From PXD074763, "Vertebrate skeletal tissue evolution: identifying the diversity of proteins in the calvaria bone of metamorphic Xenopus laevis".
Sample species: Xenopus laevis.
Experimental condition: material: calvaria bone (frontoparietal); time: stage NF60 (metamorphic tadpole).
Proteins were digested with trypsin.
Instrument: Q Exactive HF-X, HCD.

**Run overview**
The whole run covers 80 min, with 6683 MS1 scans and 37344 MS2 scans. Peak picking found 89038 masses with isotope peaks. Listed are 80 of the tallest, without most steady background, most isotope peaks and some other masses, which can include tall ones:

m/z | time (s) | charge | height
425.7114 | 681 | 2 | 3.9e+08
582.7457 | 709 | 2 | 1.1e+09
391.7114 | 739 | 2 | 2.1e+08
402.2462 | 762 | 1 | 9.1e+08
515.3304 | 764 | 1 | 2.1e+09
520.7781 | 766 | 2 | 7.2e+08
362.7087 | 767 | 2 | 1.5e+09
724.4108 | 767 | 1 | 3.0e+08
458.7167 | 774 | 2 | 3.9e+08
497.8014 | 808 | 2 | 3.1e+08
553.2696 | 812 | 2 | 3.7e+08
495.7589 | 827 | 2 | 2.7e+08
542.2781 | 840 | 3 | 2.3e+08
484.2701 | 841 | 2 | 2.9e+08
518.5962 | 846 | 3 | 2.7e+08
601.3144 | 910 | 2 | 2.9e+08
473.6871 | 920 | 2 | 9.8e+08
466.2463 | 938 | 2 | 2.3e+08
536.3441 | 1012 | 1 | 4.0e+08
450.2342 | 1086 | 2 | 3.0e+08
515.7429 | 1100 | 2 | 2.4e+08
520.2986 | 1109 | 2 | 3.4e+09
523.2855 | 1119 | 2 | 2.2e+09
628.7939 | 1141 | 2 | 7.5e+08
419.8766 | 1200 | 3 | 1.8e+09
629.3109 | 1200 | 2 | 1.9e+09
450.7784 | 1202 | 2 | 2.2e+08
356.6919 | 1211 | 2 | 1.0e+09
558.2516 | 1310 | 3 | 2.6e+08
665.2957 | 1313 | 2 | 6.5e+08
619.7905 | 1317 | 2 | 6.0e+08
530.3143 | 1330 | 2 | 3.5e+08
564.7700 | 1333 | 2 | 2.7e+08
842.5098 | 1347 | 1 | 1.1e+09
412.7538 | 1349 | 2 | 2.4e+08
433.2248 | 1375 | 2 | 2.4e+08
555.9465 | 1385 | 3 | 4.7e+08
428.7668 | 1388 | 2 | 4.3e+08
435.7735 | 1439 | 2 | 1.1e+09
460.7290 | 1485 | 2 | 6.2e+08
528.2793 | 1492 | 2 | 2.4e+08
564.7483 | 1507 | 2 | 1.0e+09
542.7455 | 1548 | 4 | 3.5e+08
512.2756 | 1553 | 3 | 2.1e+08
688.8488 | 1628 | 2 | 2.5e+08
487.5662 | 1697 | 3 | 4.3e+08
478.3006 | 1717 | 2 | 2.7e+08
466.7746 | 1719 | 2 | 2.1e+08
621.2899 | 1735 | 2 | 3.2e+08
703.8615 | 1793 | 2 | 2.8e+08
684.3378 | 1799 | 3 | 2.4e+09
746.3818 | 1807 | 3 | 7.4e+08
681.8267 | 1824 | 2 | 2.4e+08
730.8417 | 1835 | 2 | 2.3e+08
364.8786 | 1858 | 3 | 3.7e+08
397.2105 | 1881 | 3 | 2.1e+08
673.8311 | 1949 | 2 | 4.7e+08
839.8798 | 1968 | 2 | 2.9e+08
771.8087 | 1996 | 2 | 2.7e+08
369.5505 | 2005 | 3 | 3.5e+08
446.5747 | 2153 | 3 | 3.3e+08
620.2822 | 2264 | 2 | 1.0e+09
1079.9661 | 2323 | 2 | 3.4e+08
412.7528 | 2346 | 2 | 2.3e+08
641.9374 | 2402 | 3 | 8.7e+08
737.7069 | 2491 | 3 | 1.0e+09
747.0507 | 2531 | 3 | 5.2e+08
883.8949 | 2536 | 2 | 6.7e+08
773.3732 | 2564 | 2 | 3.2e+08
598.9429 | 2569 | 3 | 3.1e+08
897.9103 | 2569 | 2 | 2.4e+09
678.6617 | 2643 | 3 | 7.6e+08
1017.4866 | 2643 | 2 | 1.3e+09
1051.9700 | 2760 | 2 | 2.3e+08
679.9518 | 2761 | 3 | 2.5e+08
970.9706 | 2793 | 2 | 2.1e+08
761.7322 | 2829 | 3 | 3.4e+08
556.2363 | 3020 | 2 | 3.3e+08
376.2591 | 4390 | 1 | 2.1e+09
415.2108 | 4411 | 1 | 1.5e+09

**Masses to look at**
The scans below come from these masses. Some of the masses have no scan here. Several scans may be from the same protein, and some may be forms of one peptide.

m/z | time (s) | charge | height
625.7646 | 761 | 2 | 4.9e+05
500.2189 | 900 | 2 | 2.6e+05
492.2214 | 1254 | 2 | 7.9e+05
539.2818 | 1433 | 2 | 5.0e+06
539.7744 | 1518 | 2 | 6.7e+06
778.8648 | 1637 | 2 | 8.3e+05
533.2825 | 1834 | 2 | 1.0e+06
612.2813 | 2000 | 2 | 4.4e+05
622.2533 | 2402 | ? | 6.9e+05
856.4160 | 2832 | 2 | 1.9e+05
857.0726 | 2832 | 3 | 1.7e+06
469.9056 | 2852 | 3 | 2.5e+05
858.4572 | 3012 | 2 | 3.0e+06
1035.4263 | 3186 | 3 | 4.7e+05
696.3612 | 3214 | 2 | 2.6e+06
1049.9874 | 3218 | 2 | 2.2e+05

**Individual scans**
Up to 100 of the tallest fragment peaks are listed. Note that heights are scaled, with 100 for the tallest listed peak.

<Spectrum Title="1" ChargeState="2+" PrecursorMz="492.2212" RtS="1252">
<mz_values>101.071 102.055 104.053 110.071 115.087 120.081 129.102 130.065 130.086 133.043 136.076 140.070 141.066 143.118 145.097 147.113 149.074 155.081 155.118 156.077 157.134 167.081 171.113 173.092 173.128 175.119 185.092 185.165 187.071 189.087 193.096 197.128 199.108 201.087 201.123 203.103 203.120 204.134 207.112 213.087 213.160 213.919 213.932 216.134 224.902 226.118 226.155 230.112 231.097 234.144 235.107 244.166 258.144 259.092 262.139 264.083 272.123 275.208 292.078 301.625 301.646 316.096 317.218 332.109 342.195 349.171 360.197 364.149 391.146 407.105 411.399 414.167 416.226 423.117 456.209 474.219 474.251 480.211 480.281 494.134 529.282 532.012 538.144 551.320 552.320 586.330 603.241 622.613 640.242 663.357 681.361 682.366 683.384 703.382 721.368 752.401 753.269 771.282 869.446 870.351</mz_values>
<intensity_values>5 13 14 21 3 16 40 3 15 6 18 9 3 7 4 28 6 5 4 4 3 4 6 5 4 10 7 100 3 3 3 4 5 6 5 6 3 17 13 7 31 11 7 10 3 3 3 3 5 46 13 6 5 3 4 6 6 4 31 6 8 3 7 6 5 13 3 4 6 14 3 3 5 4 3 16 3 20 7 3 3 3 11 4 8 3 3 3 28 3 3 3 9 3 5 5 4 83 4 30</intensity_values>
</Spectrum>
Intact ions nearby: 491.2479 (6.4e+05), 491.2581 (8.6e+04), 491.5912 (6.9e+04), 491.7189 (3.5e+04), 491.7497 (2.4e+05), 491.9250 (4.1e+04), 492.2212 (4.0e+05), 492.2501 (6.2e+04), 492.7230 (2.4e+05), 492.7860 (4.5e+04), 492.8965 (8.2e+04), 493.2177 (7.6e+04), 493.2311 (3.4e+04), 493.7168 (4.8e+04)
Call: IVMC[Carbamidomethyl]MDSK
Confidence: 0.99
From: a variant or close relative of Sushi repeat-containing protein SRPX isoform X1 (srpx.S, A0A8J1MEA1)
Marked peaks:
immonium M 104.053
y_1-H2O 129.102
y_1-NH3 130.086
immonium C(cam) 133.043
y_1 147.113
a_2 185.165
b_2 213.160
y_2-H2O 216.134
y_2 234.144
int. MC[Carbamidomethyl]-CO 264.083
int. MC[Carbamidomethyl] 292.078
y_3 349.171
int. VMC[Carbamidomethyl] 391.146
int. C[Carbamidomethyl]MD 407.105
int. MC[Carbamidomethyl]M 423.117
y_4 480.211
int. C[Carbamidomethyl]MDS 494.134
int. MC[Carbamidomethyl]MD 538.144
y_5 640.242
y_6-H2O 753.269
y_6 771.282
y_7 870.351

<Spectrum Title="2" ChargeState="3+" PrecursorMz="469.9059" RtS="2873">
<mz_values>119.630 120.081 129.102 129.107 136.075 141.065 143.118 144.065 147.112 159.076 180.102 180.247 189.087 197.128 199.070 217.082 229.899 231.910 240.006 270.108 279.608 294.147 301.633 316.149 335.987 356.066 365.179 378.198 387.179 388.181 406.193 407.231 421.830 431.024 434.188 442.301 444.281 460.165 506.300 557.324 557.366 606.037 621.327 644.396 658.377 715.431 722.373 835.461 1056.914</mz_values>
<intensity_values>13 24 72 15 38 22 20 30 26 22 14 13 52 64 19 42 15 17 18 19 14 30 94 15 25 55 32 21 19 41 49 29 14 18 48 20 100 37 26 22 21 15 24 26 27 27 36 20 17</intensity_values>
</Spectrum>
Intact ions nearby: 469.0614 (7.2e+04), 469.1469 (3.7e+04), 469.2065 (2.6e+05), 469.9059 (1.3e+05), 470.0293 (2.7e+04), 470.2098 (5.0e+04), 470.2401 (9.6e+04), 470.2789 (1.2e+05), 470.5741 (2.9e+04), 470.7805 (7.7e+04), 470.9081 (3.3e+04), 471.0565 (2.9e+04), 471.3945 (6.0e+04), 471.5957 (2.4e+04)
Call: DTADGILTDVIM[Oxidation]K
Confidence: 0.99
From: a variant or close relative of Sushi repeat-containing protein SRPX isoform X1 (srpx.S, A0A8J1MEA1)
Marked peaks:
y_1-H2O 129.102
y_1 147.112
a_2 189.087
b_2-H2O 199.070
b_2 217.082
b_3-H2O 270.108
y_2 294.147
int. TDV 316.149
y_3 407.231
y_4-CH4SO 442.301
b_5 460.165
y_4 506.300
y_5-CH4SO 557.324
y_5 621.327
y_6-CH4SO 658.377
y_6 722.373
y_7 835.461

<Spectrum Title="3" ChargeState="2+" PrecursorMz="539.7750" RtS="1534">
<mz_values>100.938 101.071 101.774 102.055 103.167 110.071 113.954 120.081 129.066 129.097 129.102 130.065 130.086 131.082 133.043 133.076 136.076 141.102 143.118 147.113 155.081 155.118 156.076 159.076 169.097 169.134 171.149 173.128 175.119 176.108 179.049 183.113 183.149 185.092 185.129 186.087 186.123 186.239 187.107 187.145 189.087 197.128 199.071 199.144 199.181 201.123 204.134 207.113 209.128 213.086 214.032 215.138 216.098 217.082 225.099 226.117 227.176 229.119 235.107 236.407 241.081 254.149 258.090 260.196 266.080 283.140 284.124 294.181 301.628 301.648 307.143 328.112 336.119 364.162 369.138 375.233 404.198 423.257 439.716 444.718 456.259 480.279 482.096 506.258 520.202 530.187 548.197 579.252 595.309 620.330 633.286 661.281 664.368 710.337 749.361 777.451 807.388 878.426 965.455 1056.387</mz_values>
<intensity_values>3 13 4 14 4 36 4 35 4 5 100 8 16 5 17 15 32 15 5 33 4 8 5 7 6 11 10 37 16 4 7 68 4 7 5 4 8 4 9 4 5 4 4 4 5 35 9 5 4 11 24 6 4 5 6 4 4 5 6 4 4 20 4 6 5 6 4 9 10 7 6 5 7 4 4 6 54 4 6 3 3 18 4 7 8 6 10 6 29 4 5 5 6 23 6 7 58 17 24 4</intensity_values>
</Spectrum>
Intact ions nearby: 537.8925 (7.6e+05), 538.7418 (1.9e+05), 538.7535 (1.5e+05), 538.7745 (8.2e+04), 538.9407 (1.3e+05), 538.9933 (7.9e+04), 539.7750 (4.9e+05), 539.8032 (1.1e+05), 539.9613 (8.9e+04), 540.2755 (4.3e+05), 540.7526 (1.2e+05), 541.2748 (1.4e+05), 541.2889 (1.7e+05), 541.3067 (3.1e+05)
Call: LSAPDN[Deamidated]GYIK
Confidence: 0.99
From: a variant or close relative of Sushi repeat-containing protein SRPX isoform X1 (srpx.S, A0A8J1MEA1)
Marked peaks:
y_1-H2O 129.102
y_1-NH3 130.086
int. SA-CO 131.082
immonium Y 136.076
int. AP-CO 141.102
y_1 147.113
int. SA 159.076
int. AP 169.097
a_2 173.128
b_2-H2O 183.113
int. PD-CO 185.092
b_2 201.123
int. PD 213.086
b_3-H2O 254.149
y_2 260.196
int. APD 284.124
int. PDN[Deamidated] 328.112
int. N[Deamidated]GY 336.119
y_7++ 404.198
y_3 423.257
y_8++ 439.716
y_4 480.279
int. PDN[Deamidated]GY 548.197
y_5 595.309
int. PDN[Deamidated]GYI 661.281
y_6 710.337
y_7 807.388
y_8 878.426
y_9 965.455

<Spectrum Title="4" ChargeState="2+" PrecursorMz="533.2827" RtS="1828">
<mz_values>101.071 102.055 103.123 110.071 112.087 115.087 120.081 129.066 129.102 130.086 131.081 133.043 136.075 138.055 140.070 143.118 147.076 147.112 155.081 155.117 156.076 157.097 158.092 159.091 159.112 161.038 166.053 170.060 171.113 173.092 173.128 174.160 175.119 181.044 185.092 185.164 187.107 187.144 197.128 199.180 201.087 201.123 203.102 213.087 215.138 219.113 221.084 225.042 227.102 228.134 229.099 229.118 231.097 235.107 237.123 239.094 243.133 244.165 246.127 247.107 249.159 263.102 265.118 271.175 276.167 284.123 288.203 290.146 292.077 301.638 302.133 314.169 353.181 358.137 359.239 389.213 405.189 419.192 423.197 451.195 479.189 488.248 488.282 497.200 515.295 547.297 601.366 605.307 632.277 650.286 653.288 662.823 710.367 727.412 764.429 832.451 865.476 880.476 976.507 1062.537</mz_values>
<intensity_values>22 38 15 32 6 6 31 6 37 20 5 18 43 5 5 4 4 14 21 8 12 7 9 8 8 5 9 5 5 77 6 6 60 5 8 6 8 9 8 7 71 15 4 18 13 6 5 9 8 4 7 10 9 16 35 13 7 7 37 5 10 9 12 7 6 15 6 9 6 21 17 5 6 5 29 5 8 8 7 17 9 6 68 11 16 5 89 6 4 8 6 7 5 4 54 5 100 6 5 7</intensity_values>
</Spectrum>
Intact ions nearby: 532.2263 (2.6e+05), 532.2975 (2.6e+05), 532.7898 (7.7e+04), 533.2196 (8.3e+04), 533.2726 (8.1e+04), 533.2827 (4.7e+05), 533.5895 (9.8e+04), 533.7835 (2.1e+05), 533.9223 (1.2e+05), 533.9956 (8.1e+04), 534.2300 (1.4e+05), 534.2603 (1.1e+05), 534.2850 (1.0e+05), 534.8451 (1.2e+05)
Call: AETYLEAIR
Confidence: 0.99
From: Secretogranin-3 (scg3.L, Q6GLW5)
Marked peaks:
immonium E 102.055
immonium R-NH3 112.087
immonium Y 136.075
y_1-NH3 158.092
a_2 173.092
y_1 175.119
b_2 201.087
int. ET-CO 203.102
int. ET-H2O 213.087
int. LE-CO 215.138
int. ET 231.097
int. TY-CO 237.123
int. LE 243.133
int. TY-H2O 247.107
int. TY 265.118
y_2-NH3 271.175
b_3-H2O 284.123
y_2 288.203
b_3 302.133
int. LEA 314.169
y_3 359.239
y_4 488.282
y_5 601.366
y_6 764.429
y_7 865.476
y_8-H2O 976.507

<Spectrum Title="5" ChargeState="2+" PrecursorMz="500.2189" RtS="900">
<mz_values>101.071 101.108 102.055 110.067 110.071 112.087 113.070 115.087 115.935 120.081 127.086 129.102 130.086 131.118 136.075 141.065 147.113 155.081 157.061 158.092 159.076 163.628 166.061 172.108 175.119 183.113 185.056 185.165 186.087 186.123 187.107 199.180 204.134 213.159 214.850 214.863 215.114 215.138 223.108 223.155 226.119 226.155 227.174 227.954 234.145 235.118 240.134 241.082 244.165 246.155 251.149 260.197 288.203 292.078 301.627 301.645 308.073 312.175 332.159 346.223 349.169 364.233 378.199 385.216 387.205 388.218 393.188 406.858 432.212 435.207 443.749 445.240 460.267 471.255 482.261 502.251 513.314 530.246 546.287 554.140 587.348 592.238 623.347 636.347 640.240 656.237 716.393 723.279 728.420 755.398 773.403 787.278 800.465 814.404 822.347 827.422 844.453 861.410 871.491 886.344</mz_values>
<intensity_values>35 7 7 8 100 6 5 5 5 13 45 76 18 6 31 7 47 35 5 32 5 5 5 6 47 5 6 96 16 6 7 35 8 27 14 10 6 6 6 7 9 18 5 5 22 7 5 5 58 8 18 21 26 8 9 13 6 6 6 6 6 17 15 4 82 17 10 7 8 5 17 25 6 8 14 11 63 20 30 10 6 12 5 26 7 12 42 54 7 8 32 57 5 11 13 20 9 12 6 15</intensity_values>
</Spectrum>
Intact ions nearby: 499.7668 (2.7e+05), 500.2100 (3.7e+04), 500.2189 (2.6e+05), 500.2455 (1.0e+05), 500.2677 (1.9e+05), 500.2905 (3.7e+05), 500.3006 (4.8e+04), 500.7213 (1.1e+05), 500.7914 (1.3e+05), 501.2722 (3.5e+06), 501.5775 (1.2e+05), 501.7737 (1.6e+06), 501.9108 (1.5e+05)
Against scan 1, the neutral mass is about 16.00 Da heavier. The peaks in common include scan 1's b_2, y_1, y_2 and y_3. Moved by the same mass: that scan's y_5 to 656.237, y_6 to 787.278, y_7 to 886.344.
Call: IVMC[Carbamidomethyl]M[Oxidation]DSK
Confidence: 0.85
Also possible: IVM[Oxidation]C[Carbamidomethyl]MDSK (prob. 0.15)
Positional isomers that this scan does not fully resolve.
From: a variant or close relative of Sushi repeat-containing protein SRPX isoform X1 (srpx.S, A0A8J1MEA1)
Marked peaks (first sequence):
immonium K 101.108
y_1-H2O 129.102
y_1-NH3 130.086
y_1 147.113
a_2 185.165
b_2 213.159
y_2 234.145
y_3 349.169
y_5-CH4SO 592.238
y_5 656.237
y_6-CH4SO 723.279
y_6 787.278
y_7-CH4SO 822.347
y_7 886.344

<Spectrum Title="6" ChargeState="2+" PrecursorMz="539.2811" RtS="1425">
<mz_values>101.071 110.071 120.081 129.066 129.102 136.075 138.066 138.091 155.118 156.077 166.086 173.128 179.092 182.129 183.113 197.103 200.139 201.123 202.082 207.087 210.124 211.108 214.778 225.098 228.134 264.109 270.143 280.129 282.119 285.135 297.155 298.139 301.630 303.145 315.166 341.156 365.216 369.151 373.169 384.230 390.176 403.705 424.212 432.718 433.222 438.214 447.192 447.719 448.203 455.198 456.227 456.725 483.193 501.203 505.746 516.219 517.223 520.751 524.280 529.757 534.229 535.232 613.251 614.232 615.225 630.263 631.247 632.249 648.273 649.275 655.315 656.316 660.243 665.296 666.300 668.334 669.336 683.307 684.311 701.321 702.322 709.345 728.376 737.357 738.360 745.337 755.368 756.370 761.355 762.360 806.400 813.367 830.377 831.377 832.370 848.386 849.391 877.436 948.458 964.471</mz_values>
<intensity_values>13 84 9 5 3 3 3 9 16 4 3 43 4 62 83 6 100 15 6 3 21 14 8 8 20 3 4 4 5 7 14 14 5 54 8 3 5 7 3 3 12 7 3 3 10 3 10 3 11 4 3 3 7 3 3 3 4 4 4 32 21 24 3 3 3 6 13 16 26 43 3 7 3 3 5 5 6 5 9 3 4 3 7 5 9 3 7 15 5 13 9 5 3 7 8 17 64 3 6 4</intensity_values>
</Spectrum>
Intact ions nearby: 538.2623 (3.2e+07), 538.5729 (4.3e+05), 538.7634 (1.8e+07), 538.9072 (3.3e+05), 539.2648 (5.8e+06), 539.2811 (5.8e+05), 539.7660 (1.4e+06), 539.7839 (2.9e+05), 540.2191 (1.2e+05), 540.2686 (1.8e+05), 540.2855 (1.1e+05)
Call: LSAPDNGYIK
Confidence: 0.40
From: a variant or close relative of Sushi repeat-containing protein SRPX isoform X1 (srpx.S, A0A8J1MEA1), if the peptide is right
Marked peaks:
y_1-H2O 129.102
immonium Y 136.075
a_2 173.128
b_2-H2O 183.113
b_2 201.123
y_7++ 403.705
b_7 655.315
y_6 709.345
y_7 806.400
y_8 877.436
y_9 964.471

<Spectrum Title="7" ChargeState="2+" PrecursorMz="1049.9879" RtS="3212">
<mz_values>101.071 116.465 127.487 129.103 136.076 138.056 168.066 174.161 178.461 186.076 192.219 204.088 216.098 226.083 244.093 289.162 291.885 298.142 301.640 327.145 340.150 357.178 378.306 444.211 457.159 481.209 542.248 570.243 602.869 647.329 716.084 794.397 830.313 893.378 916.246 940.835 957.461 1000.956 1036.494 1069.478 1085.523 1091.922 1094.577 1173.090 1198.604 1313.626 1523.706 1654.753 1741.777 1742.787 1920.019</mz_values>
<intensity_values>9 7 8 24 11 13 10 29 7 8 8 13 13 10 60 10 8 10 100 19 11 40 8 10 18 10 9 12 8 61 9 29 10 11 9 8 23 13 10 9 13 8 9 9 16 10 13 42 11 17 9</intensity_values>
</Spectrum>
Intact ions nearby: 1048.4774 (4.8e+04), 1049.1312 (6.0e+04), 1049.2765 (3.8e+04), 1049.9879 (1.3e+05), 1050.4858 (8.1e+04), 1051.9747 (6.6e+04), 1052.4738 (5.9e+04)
Call: NELSPEDDLQYFPNFNR at M+1
Confidence: 0.90
From: Secretogranin-3 (scg3.L, Q6GLW5)
Marked peaks:
immonium Q 101.071
immonium Y 136.076
a_2 216.098
b_2-H2O 226.083
b_2 244.093
y_2 289.162
b_3-NH3 340.150
b_3 357.178
b_4 444.211
int. PEDD 457.159
int. PEDDL 570.243
y_5 647.329
y_6 794.397
y_7 957.461
y_8 1085.523
y_9 1198.604
y_10 1313.626
y_13 1654.753
y_14 1741.777
y_14 isotope 1742.787

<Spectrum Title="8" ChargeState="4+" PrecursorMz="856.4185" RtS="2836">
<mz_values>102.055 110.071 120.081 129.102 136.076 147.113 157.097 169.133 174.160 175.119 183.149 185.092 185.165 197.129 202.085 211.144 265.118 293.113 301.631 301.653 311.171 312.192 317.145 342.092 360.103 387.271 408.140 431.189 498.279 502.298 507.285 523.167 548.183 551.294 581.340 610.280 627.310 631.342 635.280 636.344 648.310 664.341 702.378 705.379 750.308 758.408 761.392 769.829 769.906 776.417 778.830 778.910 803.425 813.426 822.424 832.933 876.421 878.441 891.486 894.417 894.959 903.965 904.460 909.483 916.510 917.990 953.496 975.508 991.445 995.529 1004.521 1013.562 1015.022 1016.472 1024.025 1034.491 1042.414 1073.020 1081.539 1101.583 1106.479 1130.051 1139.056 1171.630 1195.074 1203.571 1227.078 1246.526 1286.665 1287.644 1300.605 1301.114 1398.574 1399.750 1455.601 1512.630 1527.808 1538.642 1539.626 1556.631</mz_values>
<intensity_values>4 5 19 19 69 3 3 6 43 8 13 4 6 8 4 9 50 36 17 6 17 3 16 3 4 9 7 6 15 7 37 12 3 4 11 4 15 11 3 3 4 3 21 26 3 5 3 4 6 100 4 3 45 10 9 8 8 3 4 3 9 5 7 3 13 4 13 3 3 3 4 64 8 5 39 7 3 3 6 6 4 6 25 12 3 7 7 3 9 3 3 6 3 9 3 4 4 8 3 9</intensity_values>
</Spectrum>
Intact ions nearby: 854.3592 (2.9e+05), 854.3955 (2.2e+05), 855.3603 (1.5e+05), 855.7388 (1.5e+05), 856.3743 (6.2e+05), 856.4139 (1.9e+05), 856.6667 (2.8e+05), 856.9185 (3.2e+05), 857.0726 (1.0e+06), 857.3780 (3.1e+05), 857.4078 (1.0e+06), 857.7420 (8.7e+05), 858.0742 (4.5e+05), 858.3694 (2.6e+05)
Call: SM[Oxidation]LDYKYEVDDPDGLHQLDGTPLTAEDIVR at M+1
Confidence: 0.85
From: a variant or close relative of Secretogranin-3 (scg3.L, Q6GLW5)
Marked peaks:
immonium E 102.055
immonium H 110.071
immonium Y 136.076
y_1 175.119
int. TPL 312.192
y_3 387.271
y_9-H2O++ 498.279
y_4 502.298
y_9++ 507.285
y_5 631.342
int. PDGLHQ 648.310
y_6 702.378
y_7 803.425
y_15++ 832.933
y_8 916.510
y_17++ 917.990
y_18++ 975.508
y_9 1013.562
y_19-H2O++ 1015.022
y_19++ 1024.025
y_20-NH3++ 1073.020
y_20++ 1081.539
y_21-H2O++ 1130.051
y_21++ 1139.056
y_11 1171.630
y_12 1286.665
y_13 1399.750
b_12-NH3 1455.601
y_14 1527.808

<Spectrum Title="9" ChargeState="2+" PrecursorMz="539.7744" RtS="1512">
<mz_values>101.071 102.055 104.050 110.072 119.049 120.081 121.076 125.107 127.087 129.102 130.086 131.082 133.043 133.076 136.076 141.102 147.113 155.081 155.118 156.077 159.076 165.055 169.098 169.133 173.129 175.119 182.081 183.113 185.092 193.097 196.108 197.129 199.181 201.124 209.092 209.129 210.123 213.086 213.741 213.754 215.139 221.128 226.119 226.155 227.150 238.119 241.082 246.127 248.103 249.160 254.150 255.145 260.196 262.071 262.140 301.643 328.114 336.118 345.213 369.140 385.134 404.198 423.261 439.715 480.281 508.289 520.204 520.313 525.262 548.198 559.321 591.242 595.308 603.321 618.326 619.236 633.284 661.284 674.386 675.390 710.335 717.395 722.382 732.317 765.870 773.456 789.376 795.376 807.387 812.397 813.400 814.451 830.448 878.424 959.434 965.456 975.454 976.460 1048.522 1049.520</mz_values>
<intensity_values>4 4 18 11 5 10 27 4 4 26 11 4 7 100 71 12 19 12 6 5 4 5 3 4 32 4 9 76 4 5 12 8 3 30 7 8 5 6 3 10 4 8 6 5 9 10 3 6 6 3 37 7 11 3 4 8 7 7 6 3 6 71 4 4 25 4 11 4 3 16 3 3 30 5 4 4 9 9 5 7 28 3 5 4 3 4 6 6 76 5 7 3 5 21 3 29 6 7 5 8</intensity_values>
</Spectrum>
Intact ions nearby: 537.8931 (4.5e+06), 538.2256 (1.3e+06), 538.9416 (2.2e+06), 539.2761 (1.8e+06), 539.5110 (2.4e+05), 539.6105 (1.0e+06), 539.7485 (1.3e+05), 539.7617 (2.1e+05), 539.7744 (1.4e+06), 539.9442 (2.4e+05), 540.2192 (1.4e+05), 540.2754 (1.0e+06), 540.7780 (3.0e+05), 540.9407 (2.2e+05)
The same precursor as scan 3 and at about the same time. Shared peaks include scan 3's y_4, y_5, y_6, y_7, y_7++, y_8, y_8++ and y_9.
Call: LSAPDN[Deamidated]GYIK
Confidence: 0.99
From: a variant or close relative of Sushi repeat-containing protein SRPX isoform X1 (srpx.S, A0A8J1MEA1)
Marked peaks:
y_1-H2O 129.102
y_1-NH3 130.086
int. SA-CO 131.082
immonium Y 136.076
int. AP-CO 141.102
y_1 147.113
int. SA 159.076
int. AP 169.098
a_2 173.129
b_2-H2O 183.113
int. PD-CO 185.092
b_2 201.124
int. PD 213.086
b_3-H2O 254.150
y_2 260.196
int. PDN[Deamidated] 328.114
int. N[Deamidated]GY 336.118
int. PDN[Deamidated]G 385.134
y_7++ 404.198
y_3 423.261
y_8++ 439.715
y_4 480.281
int. PDN[Deamidated]GY 548.198
y_5 595.308
int. PDN[Deamidated]GYI 661.284
y_6 710.335
y_7-H2O 789.376
y_7 807.387
y_8 878.424
y_9 965.456

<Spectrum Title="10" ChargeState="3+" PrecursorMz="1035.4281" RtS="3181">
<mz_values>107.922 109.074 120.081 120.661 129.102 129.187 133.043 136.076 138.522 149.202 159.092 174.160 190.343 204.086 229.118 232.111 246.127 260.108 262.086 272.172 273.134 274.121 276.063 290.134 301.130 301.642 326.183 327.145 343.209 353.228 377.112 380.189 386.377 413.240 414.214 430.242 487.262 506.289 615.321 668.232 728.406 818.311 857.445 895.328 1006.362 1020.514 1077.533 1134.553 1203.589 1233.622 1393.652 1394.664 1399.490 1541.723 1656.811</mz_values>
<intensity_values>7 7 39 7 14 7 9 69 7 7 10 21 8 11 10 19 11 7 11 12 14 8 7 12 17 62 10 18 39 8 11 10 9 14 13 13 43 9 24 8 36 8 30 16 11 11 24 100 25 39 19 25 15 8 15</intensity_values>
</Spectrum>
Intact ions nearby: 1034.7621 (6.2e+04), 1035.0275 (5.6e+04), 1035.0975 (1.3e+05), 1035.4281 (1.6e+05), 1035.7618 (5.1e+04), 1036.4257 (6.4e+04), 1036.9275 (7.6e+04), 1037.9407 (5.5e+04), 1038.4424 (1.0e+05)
Call: C[Carbamidomethyl]LGDGDNYGATC[Carbamidomethyl]DYFC[Carbamidomethyl]VGGYELQGSPAR at M+2
Confidence: 0.99
From: a variant or close relative of Sushi repeat-containing protein SRPX isoform X1 (srpx.S, A0A8J1MEA1)
Marked peaks:
immonium F 120.081
a_1 133.043
immonium Y 136.076
int. C[Carbamidomethyl]V-CO 232.111
a_2 246.127
int. C[Carbamidomethyl]V 260.108
int. TC[Carbamidomethyl] 262.086
b_2 274.121
int. C[Carbamidomethyl]D 276.063
y_3-NH3 326.183
y_3 343.209
int. TC[Carbamidomethyl]D 377.112
y_4 430.242
y_5 487.262
y_6 615.321
y_7 728.406
y_8 857.445
b_8 895.328
b_10-NH3 1006.362
y_9 1020.514
y_10 1077.533
y_11 1134.553
y_12 1233.622
y_13 1393.652
y_13 isotope 1394.664
b_13 1399.490

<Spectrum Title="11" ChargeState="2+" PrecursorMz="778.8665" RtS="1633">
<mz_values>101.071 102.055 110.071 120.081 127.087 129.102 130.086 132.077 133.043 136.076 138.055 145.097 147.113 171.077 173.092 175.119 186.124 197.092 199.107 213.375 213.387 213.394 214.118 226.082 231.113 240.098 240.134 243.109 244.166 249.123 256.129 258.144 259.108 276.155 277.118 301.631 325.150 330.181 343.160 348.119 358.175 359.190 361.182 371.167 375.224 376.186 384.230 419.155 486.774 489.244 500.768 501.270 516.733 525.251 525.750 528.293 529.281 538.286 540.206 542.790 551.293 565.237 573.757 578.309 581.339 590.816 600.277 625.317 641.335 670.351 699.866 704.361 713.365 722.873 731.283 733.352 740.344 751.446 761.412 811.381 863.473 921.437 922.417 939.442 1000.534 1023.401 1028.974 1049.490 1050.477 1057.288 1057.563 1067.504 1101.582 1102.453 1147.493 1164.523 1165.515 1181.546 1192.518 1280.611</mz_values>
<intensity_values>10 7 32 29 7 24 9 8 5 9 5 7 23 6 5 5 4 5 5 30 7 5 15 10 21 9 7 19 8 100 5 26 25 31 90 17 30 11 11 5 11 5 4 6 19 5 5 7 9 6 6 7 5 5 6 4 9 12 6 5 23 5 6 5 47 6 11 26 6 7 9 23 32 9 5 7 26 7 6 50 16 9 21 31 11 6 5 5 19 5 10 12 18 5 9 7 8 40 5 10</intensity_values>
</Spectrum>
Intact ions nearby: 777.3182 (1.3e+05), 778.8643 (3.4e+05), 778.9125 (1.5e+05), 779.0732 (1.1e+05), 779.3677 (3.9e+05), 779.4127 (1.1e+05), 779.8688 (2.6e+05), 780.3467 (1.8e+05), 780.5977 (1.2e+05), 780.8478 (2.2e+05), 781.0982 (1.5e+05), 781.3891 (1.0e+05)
Call: EFVNQQADSYVEK
Confidence: 0.99
From: Secretogranin-3 (scg3.L, Q6GLW5)
Marked peaks:
immonium Q 101.071
a_1 102.055
immonium F 120.081
y_1-H2O 129.102
y_1-NH3 130.086
immonium Y 136.076
y_1 147.113
int. VN-CO 186.124
int. VN 214.118
int. NQ 243.109
a_2 249.123
y_2-H2O 258.144
b_2-H2O 259.108
y_2 276.155
b_2 277.118
b_3-H2O 358.175
int. NQQ 371.167
y_3 375.224
b_3 376.186
int. FVNQ 489.244
y_9-H2O++ 525.251
y_9-H2O++ isotope 525.750
y_4 538.286
b_5-H2O 600.277
y_5 625.317
y_6 740.344
y_7 811.381
y_8-H2O 921.437
y_8-NH3 922.417
y_8 939.442
y_9-H2O 1049.490
y_9-NH3 1050.477
y_9 1067.504
y_10-NH3 1164.523
y_10 1181.546
y_11 1280.611

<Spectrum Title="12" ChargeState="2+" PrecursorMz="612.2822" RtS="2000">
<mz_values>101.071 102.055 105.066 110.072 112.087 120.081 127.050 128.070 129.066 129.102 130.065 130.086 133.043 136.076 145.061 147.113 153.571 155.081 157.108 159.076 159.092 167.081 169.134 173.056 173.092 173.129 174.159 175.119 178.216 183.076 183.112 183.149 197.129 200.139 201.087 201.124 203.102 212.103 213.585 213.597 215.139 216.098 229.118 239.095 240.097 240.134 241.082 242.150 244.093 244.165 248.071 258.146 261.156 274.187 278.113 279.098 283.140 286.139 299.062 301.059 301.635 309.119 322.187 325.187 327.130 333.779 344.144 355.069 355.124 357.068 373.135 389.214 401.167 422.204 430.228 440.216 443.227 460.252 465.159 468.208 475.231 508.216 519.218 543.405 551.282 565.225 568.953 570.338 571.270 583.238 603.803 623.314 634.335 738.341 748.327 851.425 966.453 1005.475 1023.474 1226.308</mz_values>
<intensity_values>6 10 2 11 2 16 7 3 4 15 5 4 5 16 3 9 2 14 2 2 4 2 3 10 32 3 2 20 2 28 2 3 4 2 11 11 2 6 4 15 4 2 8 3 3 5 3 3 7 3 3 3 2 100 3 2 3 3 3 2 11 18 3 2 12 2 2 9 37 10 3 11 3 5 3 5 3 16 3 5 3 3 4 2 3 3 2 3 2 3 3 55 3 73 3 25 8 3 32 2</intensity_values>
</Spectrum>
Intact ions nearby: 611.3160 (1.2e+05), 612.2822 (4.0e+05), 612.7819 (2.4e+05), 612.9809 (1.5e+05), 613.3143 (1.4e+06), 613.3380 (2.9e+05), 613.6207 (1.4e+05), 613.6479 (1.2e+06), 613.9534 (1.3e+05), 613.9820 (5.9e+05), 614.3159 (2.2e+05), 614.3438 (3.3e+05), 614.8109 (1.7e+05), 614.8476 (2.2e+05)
Call: EAGDLDYADVR
Confidence: 0.99
From: Secretogranin-3 (scg3.L, Q6GLW5)
Marked peaks:
int. AG-CO 101.071
a_1 102.055
immonium R-NH3 112.087
int. AG 129.066
immonium Y 136.076
int. GD-CO 145.061
y_1-H2O 157.108
int. GD 173.056
a_2 173.092
y_1 175.119
b_2-H2O 183.076
b_2 201.087
int. DL-CO 201.124
int. DL 229.118
b_3-H2O 240.097
int. AGD 244.093
y_2 274.187
int. DY 279.098
int. GDL 286.139
int. DLD 344.144
b_4-H2O 355.124
b_4 373.135
y_3 389.214
int. GDLD 401.167
y_4-NH3 443.227
y_4 460.252
int. DYAD 465.159
b_5-H2O 468.208
b_6-H2O 583.238
y_5 623.314
y_6 738.341
y_7 851.425
y_8 966.453
y_9 1023.474

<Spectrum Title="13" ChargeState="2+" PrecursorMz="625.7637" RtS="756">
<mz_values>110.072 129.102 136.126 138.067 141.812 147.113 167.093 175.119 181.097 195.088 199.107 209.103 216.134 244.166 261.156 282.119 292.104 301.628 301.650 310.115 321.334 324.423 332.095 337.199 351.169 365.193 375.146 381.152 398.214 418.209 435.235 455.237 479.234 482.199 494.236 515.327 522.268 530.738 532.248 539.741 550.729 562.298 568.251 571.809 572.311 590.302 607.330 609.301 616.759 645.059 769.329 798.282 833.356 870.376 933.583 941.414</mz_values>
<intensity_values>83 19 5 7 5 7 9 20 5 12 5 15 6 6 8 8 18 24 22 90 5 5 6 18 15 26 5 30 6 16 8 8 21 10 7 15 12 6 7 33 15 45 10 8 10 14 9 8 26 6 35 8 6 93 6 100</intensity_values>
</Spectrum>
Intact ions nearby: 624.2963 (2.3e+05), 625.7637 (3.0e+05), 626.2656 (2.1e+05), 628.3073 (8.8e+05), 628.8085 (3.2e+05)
Call: N[Deamidated]GHATC[Carbamidomethyl]SSPYR
Confidence: 0.99
From: a variant or close relative of Sushi repeat-containing protein SRPX isoform X1 (srpx.S, A0A8J1MEA1)
Marked peaks:
immonium H 110.072
int. GH-CO 167.093
y_1 175.119
int. GH 195.088
int. HA 209.103
a_3 282.119
b_3-H2O 292.104
b_3 310.115
b_4 381.152
y_3-NH3 418.209
y_3 435.235
b_5 482.199
y_4 522.268
y_9-H2O++ 530.738
y_9++ 539.741
y_10++ 568.251
y_5 609.301
parent-H2O++ 616.759
y_6 769.329
b_8-H2O 798.282
y_7 870.376
y_8 941.414

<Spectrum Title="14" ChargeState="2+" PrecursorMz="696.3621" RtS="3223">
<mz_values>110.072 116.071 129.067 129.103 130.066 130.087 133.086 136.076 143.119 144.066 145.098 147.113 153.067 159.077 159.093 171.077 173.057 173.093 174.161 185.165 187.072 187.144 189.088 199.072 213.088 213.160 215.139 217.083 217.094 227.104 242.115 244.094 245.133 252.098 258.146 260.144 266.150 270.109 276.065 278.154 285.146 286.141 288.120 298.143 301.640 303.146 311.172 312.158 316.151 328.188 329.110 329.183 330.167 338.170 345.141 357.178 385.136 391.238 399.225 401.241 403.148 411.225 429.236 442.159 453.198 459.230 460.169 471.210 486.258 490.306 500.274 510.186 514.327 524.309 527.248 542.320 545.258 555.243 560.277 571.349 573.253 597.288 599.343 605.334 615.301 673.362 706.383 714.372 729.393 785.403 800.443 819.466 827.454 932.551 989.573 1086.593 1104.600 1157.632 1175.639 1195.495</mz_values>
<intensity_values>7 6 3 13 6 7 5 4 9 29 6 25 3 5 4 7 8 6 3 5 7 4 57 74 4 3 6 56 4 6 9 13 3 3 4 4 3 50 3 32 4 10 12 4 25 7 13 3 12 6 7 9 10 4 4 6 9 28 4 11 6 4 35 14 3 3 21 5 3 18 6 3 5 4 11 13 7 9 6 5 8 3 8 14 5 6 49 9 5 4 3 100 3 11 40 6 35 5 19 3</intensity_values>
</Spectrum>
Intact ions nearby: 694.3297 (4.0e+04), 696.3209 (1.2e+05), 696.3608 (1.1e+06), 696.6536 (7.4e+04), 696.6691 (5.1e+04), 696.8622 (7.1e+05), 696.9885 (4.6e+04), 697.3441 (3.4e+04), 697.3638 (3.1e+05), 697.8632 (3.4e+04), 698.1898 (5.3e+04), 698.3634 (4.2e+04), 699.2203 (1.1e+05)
Relative to scan 2, the neutral mass is about 15.99 Da lighter. Recurring here: that scan's b_2, b_5 and y_1. Moved by the same mass: scan 2's y_2 to 278.154, y_3 to 391.238, y_4 to 490.306, y_5 to 605.334, y_6 to 706.383.
Call: DTADGILTDVIMK
Confidence: 0.90
From: a variant or close relative of Sushi repeat-containing protein SRPX isoform X1 (srpx.S, A0A8J1MEA1)
Marked peaks:
y_1-H2O 129.103
y_1-NH3 130.087
int. TA-CO 145.098
y_1 147.113
int. AD-CO 159.077
int. DG 173.057
int. TA 173.093
int. VI-CO 185.165
int. AD 187.072
int. LT-CO 187.144
a_2 189.088
b_2-H2O 199.072
int. VI 213.160
int. LT 215.139
b_2 217.083
int. ADG 244.094
int. IM 245.133
y_2-H2O 260.144
b_3-H2O 270.109
y_2 278.154
int. DGI 286.141
b_3 288.120
int. TDV-H2O 298.143
int. LTD-H2O 312.158
int. TDV 316.151
int. DVI 328.188
int. LTD 330.167
int. TADG 345.141
int. ADGI 357.178
b_4-H2O 385.136
y_3 391.238
int. DGIL 399.225
b_4 403.148
int. LTDV 429.236
b_5-H2O 442.159
int. DVIM 459.230
b_5 460.169
y_4 490.306
a_6 545.258
b_6-H2O 555.243
b_6 573.253
y_5 605.334
y_6 706.383
y_7 819.466
y_8 932.551
y_9 989.573
y_10-H2O 1086.593
y_10 1104.600
y_11-H2O 1157.632
y_11 1175.639

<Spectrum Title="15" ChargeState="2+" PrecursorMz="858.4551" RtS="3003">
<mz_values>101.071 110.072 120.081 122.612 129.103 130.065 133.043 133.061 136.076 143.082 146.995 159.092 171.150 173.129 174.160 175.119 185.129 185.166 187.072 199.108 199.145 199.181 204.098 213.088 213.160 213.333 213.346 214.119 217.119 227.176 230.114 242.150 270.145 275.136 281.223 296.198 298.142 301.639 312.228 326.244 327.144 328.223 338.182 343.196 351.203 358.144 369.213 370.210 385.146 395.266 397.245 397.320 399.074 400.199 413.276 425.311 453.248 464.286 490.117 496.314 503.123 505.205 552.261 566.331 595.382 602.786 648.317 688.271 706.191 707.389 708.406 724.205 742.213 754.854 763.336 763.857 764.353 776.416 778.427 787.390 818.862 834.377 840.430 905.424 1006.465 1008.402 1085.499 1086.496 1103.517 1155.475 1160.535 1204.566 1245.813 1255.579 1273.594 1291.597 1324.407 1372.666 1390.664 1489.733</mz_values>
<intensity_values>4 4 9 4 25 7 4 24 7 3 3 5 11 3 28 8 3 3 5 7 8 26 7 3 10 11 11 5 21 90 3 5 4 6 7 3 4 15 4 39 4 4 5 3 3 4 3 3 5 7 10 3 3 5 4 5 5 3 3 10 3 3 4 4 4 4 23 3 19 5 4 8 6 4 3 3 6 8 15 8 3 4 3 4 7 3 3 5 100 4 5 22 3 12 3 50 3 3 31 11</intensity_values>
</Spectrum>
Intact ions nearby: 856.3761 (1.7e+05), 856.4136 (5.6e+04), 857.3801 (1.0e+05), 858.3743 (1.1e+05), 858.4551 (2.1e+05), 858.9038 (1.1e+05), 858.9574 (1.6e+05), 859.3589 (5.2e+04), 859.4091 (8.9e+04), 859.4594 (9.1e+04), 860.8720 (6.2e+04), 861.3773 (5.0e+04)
Call: LLVVSTPTAADFYYR
Confidence: 0.99
From: a variant or close relative of Sushi repeat-containing protein SRPX isoform X1 (srpx.S, A0A8J1MEA1)
Marked peaks:
immonium F 120.081
immonium Y 136.076
int. AA 143.082
int. VV-CO 171.150
y_1 175.119
int. LV-CO 185.166
int. AD 187.072
int. TP 199.108
int. VV 199.145
a_2 199.181
int. LV 213.160
b_2 227.176
int. PTA 270.145
int. LVV 312.228
b_3 326.244
y_2 338.182
a_4 397.320
b_4 425.311
y_9++ 552.261
b_6-H2O 595.382
y_10++ 602.786
y_4 648.317
y_5 763.336
y_6 834.377
y_7 905.424
y_8 1006.465
y_9-H2O 1085.499
y_9-NH3 1086.496
y_9 1103.517
y_10 1204.566
y_11-H2O 1273.594
y_11 1291.597
y_12-H2O 1372.666
y_12 1390.664
y_13 1489.733

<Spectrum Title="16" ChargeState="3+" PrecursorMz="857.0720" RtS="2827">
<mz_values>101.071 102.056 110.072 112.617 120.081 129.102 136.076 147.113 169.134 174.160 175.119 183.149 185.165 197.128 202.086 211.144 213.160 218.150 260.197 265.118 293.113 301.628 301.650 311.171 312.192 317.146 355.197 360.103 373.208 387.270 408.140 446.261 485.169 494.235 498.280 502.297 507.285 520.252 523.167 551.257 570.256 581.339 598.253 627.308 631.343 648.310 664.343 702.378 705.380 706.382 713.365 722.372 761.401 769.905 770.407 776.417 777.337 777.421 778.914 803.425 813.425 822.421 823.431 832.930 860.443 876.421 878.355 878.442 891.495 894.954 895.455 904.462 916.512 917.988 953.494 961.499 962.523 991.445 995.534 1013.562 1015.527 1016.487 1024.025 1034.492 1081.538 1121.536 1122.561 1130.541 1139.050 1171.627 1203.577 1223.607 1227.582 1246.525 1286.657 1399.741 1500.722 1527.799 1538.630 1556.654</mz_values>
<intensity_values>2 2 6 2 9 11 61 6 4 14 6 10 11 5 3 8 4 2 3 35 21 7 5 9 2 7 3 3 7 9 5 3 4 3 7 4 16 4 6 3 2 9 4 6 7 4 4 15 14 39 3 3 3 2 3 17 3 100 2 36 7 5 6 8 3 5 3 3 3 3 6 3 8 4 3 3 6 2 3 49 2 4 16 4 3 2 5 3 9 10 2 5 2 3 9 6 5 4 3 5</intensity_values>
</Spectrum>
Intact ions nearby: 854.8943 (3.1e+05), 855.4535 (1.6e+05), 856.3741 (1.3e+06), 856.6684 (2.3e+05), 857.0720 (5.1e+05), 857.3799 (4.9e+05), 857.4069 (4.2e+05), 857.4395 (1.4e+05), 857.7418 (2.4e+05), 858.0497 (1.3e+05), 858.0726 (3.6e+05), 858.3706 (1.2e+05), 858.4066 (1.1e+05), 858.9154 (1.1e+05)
Call: YEDDPDGLHQLDGTPLTAEDIVR
Confidence: 0.99
From: Secretogranin-3 (scg3.L, Q6GLW5)
Marked peaks:
immonium Q 101.071
immonium E 102.056
immonium H 110.072
immonium Y 136.076
y_1 175.119
int. PL-CO 183.149
int. IV-CO 185.165
int. PL 211.144
int. IV 213.160
a_2 265.118
b_2 293.113
int. TPL 312.192
int. EDD 360.103
y_3 387.270
b_3 408.140
int. HQLD 494.235
y_9-H2O++ 498.280
y_4 502.297
y_9++ 507.285
int. PDGLH 520.252
b_4 523.167
y_5 631.343
int. PDGLHQ 648.310
y_6 702.378
y_7 803.425
y_15++ 832.930
y_8 916.512
y_17++ 917.988
y_9 1013.562
y_19++ 1024.025
y_20++ 1081.538
y_21-NH3++ 1130.541
y_21++ 1139.050
y_11 1171.627
y_22++ 1203.577
y_12 1286.657
y_13 1399.741
y_14 1527.799
b_14-H2O 1538.630
b_14 1556.654

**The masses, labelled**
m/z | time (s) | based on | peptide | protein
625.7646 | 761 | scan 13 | N[Deamidated]GHATC[Carbamidomethyl]SSPYR | a variant or close relative of srpx.S
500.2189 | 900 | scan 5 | IVMC[Carbamidomethyl]M[Oxidation]DSK (site uncertain) | a variant or close relative of srpx.S
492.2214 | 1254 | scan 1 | IVMC[Carbamidomethyl]MDSK | a variant or close relative of srpx.S
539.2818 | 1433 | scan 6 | LSAPDNGYIK (only a guess) | a variant or close relative of srpx.S, if the peptide is right
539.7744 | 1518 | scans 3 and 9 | LSAPDN[Deamidated]GYIK | a variant or close relative of srpx.S
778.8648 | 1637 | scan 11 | EFVNQQADSYVEK | scg3.L
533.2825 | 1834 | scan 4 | AETYLEAIR | scg3.L
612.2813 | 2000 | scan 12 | EAGDLDYADVR | scg3.L
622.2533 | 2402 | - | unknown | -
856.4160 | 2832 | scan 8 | SM[Oxidation]LDYKYEVDDPDGLHQLDGTPLTAEDIVR at M+1 | a variant or close relative of scg3.L
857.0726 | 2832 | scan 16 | YEDDPDGLHQLDGTPLTAEDIVR | scg3.L
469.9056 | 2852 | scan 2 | DTADGILTDVIM[Oxidation]K | a variant or close relative of srpx.S
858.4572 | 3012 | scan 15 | LLVVSTPTAADFYYR | a variant or close relative of srpx.S
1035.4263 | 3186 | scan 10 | C[Carbamidomethyl]LGDGDNYGATC[Carbamidomethyl]DYFC[Carbamidomethyl]VGGYELQGSPAR at M+2 | a variant or close relative of srpx.S
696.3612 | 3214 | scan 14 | DTADGILTDVIMK | a variant or close relative of srpx.S
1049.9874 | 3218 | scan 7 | NELSPEDDLQYFPNFNR at M+1 | scg3.L

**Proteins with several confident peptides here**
- Scans 1, 2, 3, 5, 9, 10, 13, 14 and 15: 6 peptides of Sushi repeat-containing protein SRPX isoform X1 (srpx.S, A0A8J1MEA1) or of its close relatives. Scan 6 may belong here too.
- Scans 4, 7, 8, 11, 12 and 16: 6 peptides of Secretogranin-3 (scg3.L, Q6GLW5) or of its close relatives.